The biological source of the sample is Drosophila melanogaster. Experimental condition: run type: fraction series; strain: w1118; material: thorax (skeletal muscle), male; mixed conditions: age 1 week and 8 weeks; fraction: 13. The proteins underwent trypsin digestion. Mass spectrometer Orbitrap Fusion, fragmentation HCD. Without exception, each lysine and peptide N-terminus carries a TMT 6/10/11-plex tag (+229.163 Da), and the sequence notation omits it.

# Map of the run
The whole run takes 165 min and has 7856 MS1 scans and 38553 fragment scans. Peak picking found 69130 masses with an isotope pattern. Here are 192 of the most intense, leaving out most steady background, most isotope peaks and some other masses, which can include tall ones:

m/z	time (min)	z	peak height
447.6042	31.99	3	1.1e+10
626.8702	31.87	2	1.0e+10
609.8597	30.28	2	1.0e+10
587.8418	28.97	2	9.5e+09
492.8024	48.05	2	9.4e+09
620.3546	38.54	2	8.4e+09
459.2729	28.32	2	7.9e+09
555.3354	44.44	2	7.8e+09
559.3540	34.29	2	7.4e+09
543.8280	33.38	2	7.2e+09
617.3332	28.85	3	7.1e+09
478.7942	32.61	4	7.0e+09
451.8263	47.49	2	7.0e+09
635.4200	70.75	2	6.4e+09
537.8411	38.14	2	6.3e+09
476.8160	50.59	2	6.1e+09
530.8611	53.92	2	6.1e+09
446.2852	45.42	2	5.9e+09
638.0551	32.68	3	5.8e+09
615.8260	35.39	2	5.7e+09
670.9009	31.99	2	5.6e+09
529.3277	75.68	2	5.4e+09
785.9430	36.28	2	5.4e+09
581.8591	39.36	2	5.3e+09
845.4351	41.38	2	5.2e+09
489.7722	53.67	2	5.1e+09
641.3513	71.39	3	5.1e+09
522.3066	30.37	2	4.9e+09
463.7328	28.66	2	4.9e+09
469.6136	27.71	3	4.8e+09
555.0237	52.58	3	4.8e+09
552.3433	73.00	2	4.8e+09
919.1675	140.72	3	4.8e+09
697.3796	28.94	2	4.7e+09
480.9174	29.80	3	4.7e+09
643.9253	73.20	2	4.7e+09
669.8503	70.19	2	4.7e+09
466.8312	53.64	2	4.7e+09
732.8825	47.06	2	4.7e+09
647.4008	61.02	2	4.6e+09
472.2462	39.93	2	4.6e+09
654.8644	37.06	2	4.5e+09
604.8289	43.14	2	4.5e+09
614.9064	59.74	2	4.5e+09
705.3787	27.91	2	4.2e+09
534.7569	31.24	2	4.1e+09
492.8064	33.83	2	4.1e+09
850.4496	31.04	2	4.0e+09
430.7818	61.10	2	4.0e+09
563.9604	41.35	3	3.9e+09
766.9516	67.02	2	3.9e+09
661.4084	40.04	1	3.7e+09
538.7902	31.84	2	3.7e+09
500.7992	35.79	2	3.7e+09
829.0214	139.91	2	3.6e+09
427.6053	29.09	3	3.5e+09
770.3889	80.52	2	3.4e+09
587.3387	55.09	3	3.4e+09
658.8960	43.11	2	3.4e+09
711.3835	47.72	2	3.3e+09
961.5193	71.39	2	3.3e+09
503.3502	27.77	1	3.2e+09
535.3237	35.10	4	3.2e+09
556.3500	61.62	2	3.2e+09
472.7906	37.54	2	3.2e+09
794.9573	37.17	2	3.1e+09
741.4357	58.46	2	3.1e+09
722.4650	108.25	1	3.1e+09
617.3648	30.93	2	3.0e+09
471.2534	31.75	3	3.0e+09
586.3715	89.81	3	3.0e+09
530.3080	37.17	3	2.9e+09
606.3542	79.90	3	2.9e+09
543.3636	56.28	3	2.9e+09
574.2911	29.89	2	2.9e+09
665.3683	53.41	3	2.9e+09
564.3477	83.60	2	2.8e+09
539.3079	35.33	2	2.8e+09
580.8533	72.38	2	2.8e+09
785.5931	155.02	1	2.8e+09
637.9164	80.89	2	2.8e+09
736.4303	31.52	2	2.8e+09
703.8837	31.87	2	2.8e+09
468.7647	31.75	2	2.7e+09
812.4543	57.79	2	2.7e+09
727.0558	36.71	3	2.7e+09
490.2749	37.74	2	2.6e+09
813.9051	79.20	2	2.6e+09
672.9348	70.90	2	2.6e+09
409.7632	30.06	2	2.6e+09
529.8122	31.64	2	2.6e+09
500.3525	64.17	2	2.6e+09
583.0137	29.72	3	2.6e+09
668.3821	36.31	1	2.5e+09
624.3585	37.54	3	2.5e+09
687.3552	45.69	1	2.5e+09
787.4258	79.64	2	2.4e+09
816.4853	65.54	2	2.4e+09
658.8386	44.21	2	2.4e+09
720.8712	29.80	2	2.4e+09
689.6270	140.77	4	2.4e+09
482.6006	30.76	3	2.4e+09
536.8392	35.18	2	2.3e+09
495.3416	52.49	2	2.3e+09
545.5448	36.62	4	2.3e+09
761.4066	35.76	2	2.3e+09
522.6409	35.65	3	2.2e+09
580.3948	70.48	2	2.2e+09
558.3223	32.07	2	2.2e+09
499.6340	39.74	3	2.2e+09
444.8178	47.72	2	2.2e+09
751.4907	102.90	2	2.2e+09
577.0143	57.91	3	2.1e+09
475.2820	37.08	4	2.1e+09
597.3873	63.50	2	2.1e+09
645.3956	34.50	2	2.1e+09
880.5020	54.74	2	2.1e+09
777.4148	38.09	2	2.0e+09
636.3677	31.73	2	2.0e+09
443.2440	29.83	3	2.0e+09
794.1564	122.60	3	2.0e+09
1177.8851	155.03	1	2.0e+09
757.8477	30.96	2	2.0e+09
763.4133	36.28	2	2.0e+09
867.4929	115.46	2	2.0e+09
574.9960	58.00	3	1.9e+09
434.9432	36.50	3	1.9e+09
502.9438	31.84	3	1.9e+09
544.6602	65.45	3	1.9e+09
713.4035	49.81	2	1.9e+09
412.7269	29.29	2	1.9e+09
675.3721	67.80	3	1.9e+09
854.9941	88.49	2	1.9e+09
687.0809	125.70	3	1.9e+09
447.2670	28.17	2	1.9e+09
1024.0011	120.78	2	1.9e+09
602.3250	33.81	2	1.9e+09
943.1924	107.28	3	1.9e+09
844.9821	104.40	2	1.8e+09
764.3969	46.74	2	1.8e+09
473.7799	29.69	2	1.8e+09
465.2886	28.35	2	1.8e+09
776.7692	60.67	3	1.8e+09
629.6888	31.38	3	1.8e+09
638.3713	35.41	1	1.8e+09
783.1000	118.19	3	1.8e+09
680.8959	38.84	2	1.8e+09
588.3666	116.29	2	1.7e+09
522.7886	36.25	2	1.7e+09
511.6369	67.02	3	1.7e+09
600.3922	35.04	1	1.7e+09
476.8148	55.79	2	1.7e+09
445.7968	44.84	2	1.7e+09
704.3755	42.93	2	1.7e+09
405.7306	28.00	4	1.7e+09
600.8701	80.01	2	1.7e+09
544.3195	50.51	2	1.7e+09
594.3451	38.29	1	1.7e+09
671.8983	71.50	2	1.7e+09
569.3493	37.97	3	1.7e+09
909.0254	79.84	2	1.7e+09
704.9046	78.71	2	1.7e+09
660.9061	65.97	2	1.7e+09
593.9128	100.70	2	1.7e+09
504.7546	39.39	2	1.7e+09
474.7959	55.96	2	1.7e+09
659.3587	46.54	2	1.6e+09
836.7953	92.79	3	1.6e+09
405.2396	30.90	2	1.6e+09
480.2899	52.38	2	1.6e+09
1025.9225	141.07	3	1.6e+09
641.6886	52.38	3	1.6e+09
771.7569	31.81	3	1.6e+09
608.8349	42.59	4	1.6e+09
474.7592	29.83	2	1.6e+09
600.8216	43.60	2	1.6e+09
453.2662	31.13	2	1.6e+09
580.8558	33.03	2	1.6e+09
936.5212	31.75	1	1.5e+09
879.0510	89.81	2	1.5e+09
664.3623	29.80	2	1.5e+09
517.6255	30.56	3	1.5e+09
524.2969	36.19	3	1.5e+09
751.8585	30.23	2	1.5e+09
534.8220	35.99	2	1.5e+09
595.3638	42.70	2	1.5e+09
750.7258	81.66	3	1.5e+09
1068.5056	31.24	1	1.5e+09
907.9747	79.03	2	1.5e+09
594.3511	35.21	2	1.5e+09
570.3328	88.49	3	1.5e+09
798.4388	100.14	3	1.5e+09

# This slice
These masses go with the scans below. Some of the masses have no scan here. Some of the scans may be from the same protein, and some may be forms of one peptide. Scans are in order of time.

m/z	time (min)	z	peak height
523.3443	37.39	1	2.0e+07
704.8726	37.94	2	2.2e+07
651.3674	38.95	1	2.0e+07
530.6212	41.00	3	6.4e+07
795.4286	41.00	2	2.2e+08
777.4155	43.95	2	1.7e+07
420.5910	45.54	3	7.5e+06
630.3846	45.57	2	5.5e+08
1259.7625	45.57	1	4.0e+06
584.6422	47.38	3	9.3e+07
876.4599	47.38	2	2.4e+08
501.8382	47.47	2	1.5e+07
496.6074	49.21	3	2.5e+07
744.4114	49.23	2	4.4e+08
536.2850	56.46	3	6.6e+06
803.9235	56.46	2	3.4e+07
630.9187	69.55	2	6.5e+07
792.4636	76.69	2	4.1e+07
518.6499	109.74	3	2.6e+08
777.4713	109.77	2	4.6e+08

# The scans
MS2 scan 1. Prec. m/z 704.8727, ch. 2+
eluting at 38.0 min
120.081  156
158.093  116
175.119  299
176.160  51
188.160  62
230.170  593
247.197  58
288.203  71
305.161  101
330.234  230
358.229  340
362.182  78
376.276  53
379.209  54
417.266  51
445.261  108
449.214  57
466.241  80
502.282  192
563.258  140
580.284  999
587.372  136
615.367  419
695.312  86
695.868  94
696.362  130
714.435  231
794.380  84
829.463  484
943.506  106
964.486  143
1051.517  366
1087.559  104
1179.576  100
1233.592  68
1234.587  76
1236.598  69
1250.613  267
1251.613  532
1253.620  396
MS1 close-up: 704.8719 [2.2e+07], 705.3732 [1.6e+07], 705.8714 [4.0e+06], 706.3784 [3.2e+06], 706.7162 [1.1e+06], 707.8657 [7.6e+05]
Marked peaks: {"175.119": "y1", "379.209": "y3", "466.241": "y4", "580.284": "y5", "695.312": "y6", "794.380": "y7", "964.486": "y9", "1051.517": "y10", "358.229": "b1", "445.261": "b2", "502.282": "b3", "615.367": "b4", "714.435": "b5", "829.463": "b6", "943.506": "b7", "1087.559": "b9", "158.093": "y1-NH3", "305.161": "y2-NH3", "362.182": "y3-NH3", "449.214": "y4-NH3", "563.258": "y5-NH3", "330.234": "a1", "417.266": "a2", "587.372": "a4", "695.868": "parent-H2O++", "696.362": "parent-NH3++", "120.081": "immonium F", "230.170": "whole tag"}
Best hit: QSGLVDNSGFR [high, 99%]

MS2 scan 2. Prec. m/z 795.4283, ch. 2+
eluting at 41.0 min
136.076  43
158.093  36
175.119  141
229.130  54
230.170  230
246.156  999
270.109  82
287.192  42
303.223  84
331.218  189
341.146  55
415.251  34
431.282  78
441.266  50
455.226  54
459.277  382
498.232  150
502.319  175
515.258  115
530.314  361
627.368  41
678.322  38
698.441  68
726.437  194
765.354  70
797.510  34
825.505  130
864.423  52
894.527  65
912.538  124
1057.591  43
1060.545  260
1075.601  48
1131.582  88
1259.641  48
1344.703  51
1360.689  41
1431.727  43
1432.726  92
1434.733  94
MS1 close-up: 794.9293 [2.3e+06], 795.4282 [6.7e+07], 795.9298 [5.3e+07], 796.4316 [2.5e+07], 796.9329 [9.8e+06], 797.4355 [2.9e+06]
Marked peaks: {"175.119": "y1", "246.156": "y2", "515.258": "y5", "678.322": "y6", "765.354": "y7", "864.423": "y8", "1060.545": "y10", "1131.582": "y11", "1259.641": "y12", "331.218": "b1", "459.277": "b2", "530.314": "b3", "627.368": "b4", "726.437": "b5", "825.505": "b6", "912.538": "b7", "1075.601": "b8", "1344.703": "b11", "158.093": "y1-NH3", "229.130": "y2-NH3", "498.232": "y5-NH3", "441.266": "b2-H2O", "894.527": "b7-H2O", "1057.591": "b8-H2O", "303.223": "a1", "431.282": "a2", "502.319": "a3", "698.441": "a5", "797.510": "a6", "270.109": "internal PGD", "341.146": "internal PGDA", "136.076": "immonium Y", "230.170": "whole tag"}
Best hit: TQAPVVSYPGDAR [high, 99%]

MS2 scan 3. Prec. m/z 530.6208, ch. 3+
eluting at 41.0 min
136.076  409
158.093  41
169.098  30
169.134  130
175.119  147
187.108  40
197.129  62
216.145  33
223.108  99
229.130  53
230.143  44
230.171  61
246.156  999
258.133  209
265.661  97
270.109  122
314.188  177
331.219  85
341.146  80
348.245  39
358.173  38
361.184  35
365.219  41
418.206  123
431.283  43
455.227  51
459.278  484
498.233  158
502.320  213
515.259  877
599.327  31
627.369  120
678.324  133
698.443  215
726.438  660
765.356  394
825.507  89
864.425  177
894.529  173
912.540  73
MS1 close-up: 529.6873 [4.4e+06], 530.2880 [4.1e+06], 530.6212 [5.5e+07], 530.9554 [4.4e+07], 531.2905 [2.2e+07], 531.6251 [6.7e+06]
The same neutral mass as scan 2, at another charge and at about the same time. Recurring here: scan 2's b6, b7, y1, y2, y5, y6, y7 and y8.
Marked peaks: {"175.119": "y1", "246.156": "y2", "361.184": "y3", "418.206": "y4", "515.259": "y5", "258.133": "y5++", "678.324": "y6", "765.356": "y7", "864.425": "y8", "331.219": "b1", "459.278": "b2", "627.369": "b4", "726.438": "b5", "825.507": "b6", "912.540": "b7", "158.093": "y1-NH3", "229.130": "y2-NH3", "498.233": "y5-NH3", "894.529": "b7-H2O", "431.283": "a2", "502.320": "a3", "698.443": "a5", "169.098": "internal AP", "169.134": "internal PV-CO", "187.108": "internal VS", "197.129": "internal PV", "270.109": "internal PGD", "341.146": "internal PGDA", "136.076": "immonium Y", "230.171": "whole tag"}
Best hit: TQAPVVSYPGDAR [high, 99%]

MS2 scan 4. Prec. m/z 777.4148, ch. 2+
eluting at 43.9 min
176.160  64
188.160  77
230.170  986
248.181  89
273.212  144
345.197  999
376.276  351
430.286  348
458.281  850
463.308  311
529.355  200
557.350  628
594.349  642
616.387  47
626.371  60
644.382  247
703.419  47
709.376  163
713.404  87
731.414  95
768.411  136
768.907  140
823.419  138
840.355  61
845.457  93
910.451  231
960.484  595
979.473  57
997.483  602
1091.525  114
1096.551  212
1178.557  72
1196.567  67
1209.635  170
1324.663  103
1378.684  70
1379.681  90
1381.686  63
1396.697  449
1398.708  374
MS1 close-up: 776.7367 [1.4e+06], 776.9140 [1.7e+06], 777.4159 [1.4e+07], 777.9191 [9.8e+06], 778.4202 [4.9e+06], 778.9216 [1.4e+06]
Marked peaks: {"376.276": "y1", "463.308": "y2", "594.349": "y3", "709.376": "y4", "823.419": "y5", "910.451": "y6", "997.483": "y7", "1096.551": "y8", "1209.635": "y9", "345.197": "b1", "458.281": "b2", "557.350": "b3", "644.382": "b4", "731.414": "b5", "845.457": "b6", "960.484": "b7", "1091.525": "b8", "1178.557": "b9", "979.473": "y7-H2O", "626.371": "b4-H2O", "713.404": "b5-H2O", "430.286": "a2", "529.355": "a3", "616.387": "a4", "703.419": "a5", "768.411": "parent-H2O++", "768.907": "parent-NH3++", "230.170": "whole tag"}
Best hit: DLVSSNDMSK [high, 99%]

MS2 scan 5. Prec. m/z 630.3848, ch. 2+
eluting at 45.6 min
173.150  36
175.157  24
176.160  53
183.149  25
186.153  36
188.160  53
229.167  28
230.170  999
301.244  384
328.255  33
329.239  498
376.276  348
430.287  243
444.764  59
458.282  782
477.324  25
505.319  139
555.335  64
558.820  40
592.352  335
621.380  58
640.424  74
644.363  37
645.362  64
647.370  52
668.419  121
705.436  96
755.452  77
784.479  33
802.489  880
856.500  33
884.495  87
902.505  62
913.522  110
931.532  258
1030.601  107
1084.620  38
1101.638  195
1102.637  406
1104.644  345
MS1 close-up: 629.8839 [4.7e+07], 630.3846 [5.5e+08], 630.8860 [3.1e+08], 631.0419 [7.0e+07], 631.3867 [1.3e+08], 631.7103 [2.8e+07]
Marked peaks: {"376.276": "y1", "505.319": "y2", "592.352": "y3", "705.436": "y4", "802.489": "y5", "931.532": "y6", "329.239": "b1", "458.282": "b2", "555.335": "b3", "668.419": "b4", "755.452": "b5", "884.495": "b6", "784.479": "y5-H2O", "913.522": "y6-H2O", "301.244": "a1", "430.287": "a2", "640.424": "a4", "856.500": "a6", "621.380": "parent-H2O++", "230.170": "whole tag"}
Best hit: VEPLSEK [high, 99%]

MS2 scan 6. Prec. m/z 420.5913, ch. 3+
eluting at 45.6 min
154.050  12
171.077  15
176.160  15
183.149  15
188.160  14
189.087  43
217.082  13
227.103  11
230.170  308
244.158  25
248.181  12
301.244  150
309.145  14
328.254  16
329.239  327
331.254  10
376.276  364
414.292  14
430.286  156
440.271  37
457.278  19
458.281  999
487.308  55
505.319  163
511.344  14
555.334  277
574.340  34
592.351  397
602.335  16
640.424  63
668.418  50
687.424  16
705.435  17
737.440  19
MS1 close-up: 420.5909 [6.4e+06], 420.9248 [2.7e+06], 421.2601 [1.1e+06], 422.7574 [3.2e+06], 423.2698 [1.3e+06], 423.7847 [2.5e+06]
The same neutral mass as scan 5, in a different charge state and at about the same time. The peaks in common include that scan's b1, b2, b3, b4, y1, y2, y3 and y4.
Marked peaks: {"376.276": "y1", "505.319": "y2", "592.351": "y3", "705.435": "y4", "329.239": "b1", "458.281": "b2", "555.334": "b3", "668.418": "b4", "487.308": "y2-H2O", "244.158": "y2-H2O++", "574.340": "y3-H2O", "687.424": "y4-H2O", "440.271": "b2-H2O", "737.440": "b5-H2O", "301.244": "a1", "430.286": "a2", "640.424": "a4", "189.087": "internal SE-CO", "217.082": "internal SE", "227.103": "internal EP", "230.170": "whole tag"}
Best hit: VEPLSEK [high, 99%]

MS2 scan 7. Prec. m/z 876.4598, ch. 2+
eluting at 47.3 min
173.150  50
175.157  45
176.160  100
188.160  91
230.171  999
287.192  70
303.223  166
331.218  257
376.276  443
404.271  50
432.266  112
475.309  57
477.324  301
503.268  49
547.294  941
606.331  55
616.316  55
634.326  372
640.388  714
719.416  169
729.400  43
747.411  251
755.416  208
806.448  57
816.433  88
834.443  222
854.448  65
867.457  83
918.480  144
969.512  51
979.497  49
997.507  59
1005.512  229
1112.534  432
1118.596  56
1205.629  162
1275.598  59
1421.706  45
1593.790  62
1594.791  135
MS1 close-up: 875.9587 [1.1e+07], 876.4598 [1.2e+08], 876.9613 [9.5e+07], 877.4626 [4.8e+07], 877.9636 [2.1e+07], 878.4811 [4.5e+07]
Marked peaks: {"376.276": "y1", "477.324": "y2", "640.388": "y3", "755.416": "y4", "918.480": "y5", "1005.512": "y6", "1118.596": "y7", "1205.629": "y8", "1421.706": "y10", "331.218": "b1", "432.266": "b2", "547.294": "b3", "634.326": "b4", "747.411": "b5", "834.443": "b6", "997.507": "b7", "1112.534": "b8", "1275.598": "b9", "616.316": "b4-H2O", "729.400": "b5-H2O", "816.433": "b6-H2O", "979.497": "b7-H2O", "303.223": "a1", "404.271": "a2", "606.331": "a4", "719.416": "a5", "806.448": "a6", "969.512": "a7", "867.457": "parent-H2O++", "230.171": "whole tag"}
Best hit: TTDSLSYDYTK [high, 99%]

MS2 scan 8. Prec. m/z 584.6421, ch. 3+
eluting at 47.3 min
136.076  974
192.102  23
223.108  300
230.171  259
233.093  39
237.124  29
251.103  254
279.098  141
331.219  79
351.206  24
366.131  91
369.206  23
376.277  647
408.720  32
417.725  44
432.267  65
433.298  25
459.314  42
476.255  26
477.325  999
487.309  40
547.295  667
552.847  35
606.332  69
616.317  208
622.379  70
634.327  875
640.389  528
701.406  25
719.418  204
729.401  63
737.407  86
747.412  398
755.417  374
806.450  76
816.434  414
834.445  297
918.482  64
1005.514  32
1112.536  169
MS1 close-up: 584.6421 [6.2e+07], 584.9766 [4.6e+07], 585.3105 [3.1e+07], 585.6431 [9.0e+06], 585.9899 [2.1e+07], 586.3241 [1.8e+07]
The same neutral mass as scan 7, at another charge and at about the same time. Recurring here: that scan's b6, b8, y1, y2, y3, y4, y5 and y6.
Marked peaks: {"376.277": "y1", "477.325": "y2", "640.389": "y3", "755.417": "y4", "918.482": "y5", "1005.514": "y6", "331.219": "b1", "432.267": "b2", "547.295": "b3", "634.327": "b4", "747.412": "b5", "834.445": "b6", "1112.536": "b8", "459.314": "y2-H2O", "622.379": "y3-H2O", "737.407": "y4-H2O", "369.206": "y4-H2O++", "616.317": "b4-H2O", "729.401": "b5-H2O", "816.434": "b6-H2O", "606.332": "a4", "719.418": "a5", "806.450": "a6", "223.108": "internal SY-CO", "233.093": "internal SY-H2O", "251.103": "internal SY", "279.098": "internal YD", "366.131": "internal SYD", "136.076": "immonium Y", "230.171": "whole tag"}
Best hit: TTDSLSYDYTK [high, 99%]

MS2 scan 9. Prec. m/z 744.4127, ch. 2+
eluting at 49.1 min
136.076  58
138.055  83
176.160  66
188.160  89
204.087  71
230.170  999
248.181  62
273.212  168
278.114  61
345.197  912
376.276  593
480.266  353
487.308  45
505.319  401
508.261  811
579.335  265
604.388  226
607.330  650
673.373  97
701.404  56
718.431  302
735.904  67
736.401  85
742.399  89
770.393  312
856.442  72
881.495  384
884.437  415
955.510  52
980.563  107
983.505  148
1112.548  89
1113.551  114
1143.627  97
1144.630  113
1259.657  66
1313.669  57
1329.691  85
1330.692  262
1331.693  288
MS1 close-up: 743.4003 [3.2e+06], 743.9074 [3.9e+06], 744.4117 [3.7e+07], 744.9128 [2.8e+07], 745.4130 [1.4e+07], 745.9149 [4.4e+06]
Marked peaks: {"376.276": "y1", "505.319": "y2", "604.388": "y3", "718.431": "y4", "881.495": "y5", "980.563": "y6", "1143.627": "y7", "345.197": "b1", "508.261": "b2", "607.330": "b3", "770.393": "b4", "884.437": "b5", "983.505": "b6", "1112.548": "b7", "487.308": "y2-H2O", "701.404": "y4-NH3", "480.266": "a2", "579.335": "a3", "742.399": "a4", "856.442": "a5", "955.510": "a6", "735.904": "parent-NH3++", "278.114": "internal YN", "136.076": "immonium Y", "230.170": "whole tag", "736.401": "parent-NH3++ isotope", "1113.551": "b7 isotope", "1144.630": "y7 isotope"}
Best hit: DYVYNVEK [high, 99%]

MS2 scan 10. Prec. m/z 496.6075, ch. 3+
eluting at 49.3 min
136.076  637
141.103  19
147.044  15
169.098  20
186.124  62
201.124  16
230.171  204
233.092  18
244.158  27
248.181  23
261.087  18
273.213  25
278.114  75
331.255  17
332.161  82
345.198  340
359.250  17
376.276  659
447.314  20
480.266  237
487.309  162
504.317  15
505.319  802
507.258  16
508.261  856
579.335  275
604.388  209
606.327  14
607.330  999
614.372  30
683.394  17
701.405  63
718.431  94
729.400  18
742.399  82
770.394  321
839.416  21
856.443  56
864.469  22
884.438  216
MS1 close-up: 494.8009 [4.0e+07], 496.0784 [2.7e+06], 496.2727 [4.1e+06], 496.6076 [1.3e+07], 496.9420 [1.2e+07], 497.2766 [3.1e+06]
The same neutral mass as scan 9, at another charge and at about the same time. The peaks in common include scan 9's b2, b3, b4, b5, y1, y2, y3 and y4.
Marked peaks: {"376.276": "y1", "505.319": "y2", "604.388": "y3", "718.431": "y4", "345.198": "b1", "508.261": "b2", "607.330": "b3", "770.394": "b4", "884.438": "b5", "359.250": "y1-NH3", "487.309": "y2-H2O", "244.158": "y2-H2O++", "701.405": "y4-NH3", "864.469": "y5-NH3", "480.266": "a2", "579.335": "a3", "742.399": "a4", "856.443": "a5", "278.114": "internal YN", "136.076": "immonium Y", "230.171": "whole tag"}
Best hit: DYVYNVEK [high, 99%]

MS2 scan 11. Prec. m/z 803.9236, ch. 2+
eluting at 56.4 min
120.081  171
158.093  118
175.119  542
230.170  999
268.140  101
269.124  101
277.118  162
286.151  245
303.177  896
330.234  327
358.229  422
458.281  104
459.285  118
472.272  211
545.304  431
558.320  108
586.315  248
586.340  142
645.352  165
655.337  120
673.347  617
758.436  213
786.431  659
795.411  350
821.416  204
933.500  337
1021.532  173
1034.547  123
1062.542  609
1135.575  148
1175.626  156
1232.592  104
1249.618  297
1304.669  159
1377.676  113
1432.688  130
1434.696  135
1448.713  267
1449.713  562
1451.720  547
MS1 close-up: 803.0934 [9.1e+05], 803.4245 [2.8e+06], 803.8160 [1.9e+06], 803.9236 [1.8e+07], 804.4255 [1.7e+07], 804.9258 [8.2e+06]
Marked peaks: {"175.119": "y1", "303.177": "y2", "545.304": "y4", "821.416": "y6", "1021.532": "y8", "1135.575": "y9", "1249.618": "y10", "358.229": "b1", "472.272": "b2", "586.315": "b3", "673.347": "b4", "786.431": "b5", "933.500": "b6", "1062.542": "b7", "1175.626": "b8", "1304.669": "b9", "158.093": "y1-NH3", "286.151": "y2-NH3", "1232.592": "y10-NH3", "655.337": "b4-H2O", "330.234": "a1", "558.320": "a3", "645.352": "a4", "758.436": "a5", "1034.547": "a7", "795.411": "parent-NH3++", "277.118": "internal FE", "120.081": "immonium F", "230.170": "whole tag"}
Best hit: QNNSIFELEQR [high, 99%]

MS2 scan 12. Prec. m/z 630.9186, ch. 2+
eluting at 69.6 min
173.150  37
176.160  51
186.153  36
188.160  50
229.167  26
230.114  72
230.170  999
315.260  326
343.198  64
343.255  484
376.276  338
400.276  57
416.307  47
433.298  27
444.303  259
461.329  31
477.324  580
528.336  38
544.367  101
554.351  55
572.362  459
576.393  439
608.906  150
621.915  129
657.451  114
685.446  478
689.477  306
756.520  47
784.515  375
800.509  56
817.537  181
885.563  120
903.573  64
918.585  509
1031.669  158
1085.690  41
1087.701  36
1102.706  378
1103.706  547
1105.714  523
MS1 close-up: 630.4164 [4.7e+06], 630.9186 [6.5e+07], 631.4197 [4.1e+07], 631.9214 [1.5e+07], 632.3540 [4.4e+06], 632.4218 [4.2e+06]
Marked peaks: {"376.276": "y1", "477.324": "y2", "576.393": "y3", "689.477": "y4", "817.537": "y5", "918.585": "y6", "343.255": "b1", "444.303": "b2", "572.362": "b3", "685.446": "b4", "784.515": "b5", "885.563": "b6", "800.509": "y5-NH3", "554.351": "b3-H2O", "315.260": "a1", "416.307": "a2", "544.367": "a3", "657.451": "a4", "756.520": "a5", "621.915": "parent-H2O++", "230.114": "internal TQ", "343.198": "internal TQL", "230.170": "whole tag"}
Best hit: LTQLVTK [high, 99%]

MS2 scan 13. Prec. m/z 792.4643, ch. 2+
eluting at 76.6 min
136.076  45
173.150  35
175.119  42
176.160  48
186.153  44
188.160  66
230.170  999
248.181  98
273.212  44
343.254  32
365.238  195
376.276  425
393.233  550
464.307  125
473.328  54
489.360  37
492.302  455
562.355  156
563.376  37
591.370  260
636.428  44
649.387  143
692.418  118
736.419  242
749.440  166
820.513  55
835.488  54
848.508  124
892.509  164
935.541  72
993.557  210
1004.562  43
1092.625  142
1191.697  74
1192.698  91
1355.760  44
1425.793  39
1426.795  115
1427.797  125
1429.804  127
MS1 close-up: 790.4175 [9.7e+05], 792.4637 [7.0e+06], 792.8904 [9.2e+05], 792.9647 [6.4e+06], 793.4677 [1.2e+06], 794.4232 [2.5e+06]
Marked peaks: {"376.276": "y1", "562.355": "y2", "649.387": "y3", "736.419": "y4", "835.488": "y5", "892.509": "y6", "993.557": "y7", "1092.625": "y8", "1191.697": "y9", "393.233": "b1", "492.302": "b2", "591.370": "b3", "692.418": "b4", "749.440": "b5", "848.508": "b6", "935.541": "b7", "1004.562": "b8-H2O", "365.238": "a1", "464.307": "a2", "563.376": "a3", "820.513": "a6", "136.076": "immonium Y", "230.170": "whole tag", "1192.698": "y9 isotope"}
Best hit: YVVTGVSSWK [high, 99%]

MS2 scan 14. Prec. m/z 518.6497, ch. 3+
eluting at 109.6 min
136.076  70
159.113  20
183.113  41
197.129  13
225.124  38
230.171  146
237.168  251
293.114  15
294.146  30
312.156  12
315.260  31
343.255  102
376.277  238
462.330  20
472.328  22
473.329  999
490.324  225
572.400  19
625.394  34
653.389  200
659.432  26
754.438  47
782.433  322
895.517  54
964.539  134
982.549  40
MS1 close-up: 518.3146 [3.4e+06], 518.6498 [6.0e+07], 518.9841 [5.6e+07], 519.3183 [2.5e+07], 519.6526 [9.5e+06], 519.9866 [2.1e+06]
Marked peaks: {"376.277": "y1", "473.329": "y2", "237.168": "y2++", "572.400": "y3", "659.432": "y4", "343.255": "b1", "490.324": "b2", "653.389": "b3", "782.433": "b4", "895.517": "b5", "982.549": "b6", "964.539": "b6-H2O", "315.260": "a1", "462.330": "a2", "625.394": "a3", "754.438": "a4", "197.129": "internal VP", "293.114": "internal YE", "136.076": "immonium Y", "230.171": "whole tag"}
Best hit: LFYELSVPK [high, 99%]

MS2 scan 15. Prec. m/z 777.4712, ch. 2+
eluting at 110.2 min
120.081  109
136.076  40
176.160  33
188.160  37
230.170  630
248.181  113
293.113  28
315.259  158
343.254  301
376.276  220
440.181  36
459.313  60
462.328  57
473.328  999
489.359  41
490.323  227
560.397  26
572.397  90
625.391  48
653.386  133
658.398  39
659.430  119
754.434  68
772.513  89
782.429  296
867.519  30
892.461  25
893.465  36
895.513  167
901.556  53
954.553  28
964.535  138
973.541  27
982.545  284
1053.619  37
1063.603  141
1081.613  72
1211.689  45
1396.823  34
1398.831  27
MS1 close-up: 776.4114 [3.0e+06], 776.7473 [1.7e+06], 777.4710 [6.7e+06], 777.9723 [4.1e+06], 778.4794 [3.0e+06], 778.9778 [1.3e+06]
The same neutral mass as scan 14, in a different charge state. Shared peaks include that scan's b3, b4, b5, b6, y1, y2, y3 and y4.
Marked peaks: {"376.276": "y1", "473.328": "y2", "572.397": "y3", "659.430": "y4", "772.513": "y5", "901.556": "y6", "1211.689": "y8", "343.254": "b1", "490.323": "b2", "653.386": "b3", "782.429": "b4", "895.513": "b5", "982.545": "b6", "1081.613": "b7", "964.535": "b6-H2O", "1063.603": "b7-H2O", "315.259": "a1", "462.328": "a2", "625.391": "a3", "754.434": "a4", "867.519": "a5", "954.553": "a6", "1053.619": "a7", "293.113": "internal YE", "440.181": "internal FYE", "120.081": "immonium F", "136.076": "immonium Y", "230.170": "whole tag"}
Best hit: LFYELSVPK [high, 99%]

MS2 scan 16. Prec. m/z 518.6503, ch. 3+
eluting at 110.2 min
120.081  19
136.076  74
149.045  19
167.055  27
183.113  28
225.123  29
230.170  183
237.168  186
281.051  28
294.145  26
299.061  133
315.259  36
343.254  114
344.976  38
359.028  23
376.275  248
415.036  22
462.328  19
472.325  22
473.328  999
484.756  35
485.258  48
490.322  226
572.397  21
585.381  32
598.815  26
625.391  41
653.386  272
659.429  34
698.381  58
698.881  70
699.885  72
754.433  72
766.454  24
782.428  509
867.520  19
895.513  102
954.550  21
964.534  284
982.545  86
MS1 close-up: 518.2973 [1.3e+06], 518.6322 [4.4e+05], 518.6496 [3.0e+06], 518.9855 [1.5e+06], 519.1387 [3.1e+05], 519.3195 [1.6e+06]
Same neutral mass as scan 15, in a different charge state and at about the same time. Shared peaks include that scan's b3, b4, b5, b6, y1, y2, y3 and y4.
Marked peaks: {"376.275": "y1", "473.328": "y2", "237.168": "y2++", "572.397": "y3", "659.429": "y4", "343.254": "b1", "490.322": "b2", "653.386": "b3", "782.428": "b4", "895.513": "b5", "982.545": "b6", "964.534": "b6-H2O", "315.259": "a1", "462.328": "a2", "625.391": "a3", "754.433": "a4", "867.520": "a5", "954.550": "a6", "120.081": "immonium F", "136.076": "immonium Y", "230.170": "whole tag"}
Best hit: LFYELSVPK [high, 99%]

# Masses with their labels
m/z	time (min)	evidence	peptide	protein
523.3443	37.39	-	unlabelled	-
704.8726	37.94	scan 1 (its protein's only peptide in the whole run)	QSGLVDNSGFR	Tbh (rests on one peptide)
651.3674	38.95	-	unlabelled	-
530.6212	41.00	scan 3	TQAPVVSYPGDAR	Ppn
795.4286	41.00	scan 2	TQAPVVSYPGDAR	Ppn
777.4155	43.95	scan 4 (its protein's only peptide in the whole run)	DLVSSNDMSK	Spn2-RA (rests on one peptide)
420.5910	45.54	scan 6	VEPLSEK	Ppn
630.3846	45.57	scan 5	VEPLSEK	Ppn
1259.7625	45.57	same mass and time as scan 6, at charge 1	VEPLSEK	Ppn
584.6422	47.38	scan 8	TTDSLSYDYTK	alpha-glucosidase (A9UND4)
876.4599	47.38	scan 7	TTDSLSYDYTK	alpha-glucosidase (A9UND4)
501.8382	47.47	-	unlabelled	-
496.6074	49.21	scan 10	DYVYNVEK	alpha-glucosidase (A9UND4)
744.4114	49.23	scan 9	DYVYNVEK	alpha-glucosidase (A9UND4)
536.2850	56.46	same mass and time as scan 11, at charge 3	QNNSIFELEQR	alt
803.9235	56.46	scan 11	QNNSIFELEQR	alt
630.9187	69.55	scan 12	LTQLVTK	alt
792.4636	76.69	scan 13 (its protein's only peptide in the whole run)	YVVTGVSSWK	eIF3b (rests on one peptide)
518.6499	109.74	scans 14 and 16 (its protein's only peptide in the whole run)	LFYELSVPK	COX7A (rests on one peptide)
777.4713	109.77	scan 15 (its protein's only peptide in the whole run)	LFYELSVPK	COX7A (rests on one peptide)

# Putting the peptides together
- Scans 2, 3, 5 and 6: 2 peptides of Papilin (Ppn, Q868Z9). These scans cover residues 681-687 and 2506-2518 of its 2898 residues.
- Scans 7, 8, 9 and 10: 2 peptides of alpha-glucosidase (CG14935, A9UND4). These scans cover residues 252-262 and 342-349 of its 583 residues.
- Scans 11 and 12: 2 peptides of Aluminum tubes, isoform G (alt, Q960Y8). These scans cover residues 497-507 and 827-833 of its 874 residues.